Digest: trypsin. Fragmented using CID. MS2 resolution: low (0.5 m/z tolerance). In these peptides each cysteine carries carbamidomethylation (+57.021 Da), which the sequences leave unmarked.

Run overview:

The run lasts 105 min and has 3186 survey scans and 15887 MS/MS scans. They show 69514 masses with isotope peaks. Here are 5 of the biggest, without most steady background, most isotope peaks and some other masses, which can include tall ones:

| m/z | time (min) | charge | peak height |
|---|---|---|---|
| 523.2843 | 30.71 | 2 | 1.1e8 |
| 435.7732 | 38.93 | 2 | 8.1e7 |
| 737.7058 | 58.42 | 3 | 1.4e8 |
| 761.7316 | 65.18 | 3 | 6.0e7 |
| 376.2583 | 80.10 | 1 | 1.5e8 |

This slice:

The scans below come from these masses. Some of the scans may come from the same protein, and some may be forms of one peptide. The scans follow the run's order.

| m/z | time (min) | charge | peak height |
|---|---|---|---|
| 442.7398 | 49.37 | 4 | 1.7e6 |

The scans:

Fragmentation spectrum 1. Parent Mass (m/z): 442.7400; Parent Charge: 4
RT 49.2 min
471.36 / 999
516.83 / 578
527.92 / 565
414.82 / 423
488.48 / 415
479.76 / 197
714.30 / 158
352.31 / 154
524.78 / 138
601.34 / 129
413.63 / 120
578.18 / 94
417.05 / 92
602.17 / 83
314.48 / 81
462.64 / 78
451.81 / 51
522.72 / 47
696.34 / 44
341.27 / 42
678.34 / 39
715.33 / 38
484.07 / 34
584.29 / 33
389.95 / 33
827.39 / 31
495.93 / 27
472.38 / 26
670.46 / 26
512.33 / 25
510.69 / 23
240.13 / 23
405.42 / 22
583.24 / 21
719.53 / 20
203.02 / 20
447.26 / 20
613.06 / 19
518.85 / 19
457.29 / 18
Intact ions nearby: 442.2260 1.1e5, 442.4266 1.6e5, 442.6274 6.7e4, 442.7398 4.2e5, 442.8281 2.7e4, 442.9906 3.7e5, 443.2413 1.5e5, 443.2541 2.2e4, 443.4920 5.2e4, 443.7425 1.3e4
Matches: no confident match

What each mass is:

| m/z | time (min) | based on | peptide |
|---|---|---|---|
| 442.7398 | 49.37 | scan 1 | unassigned |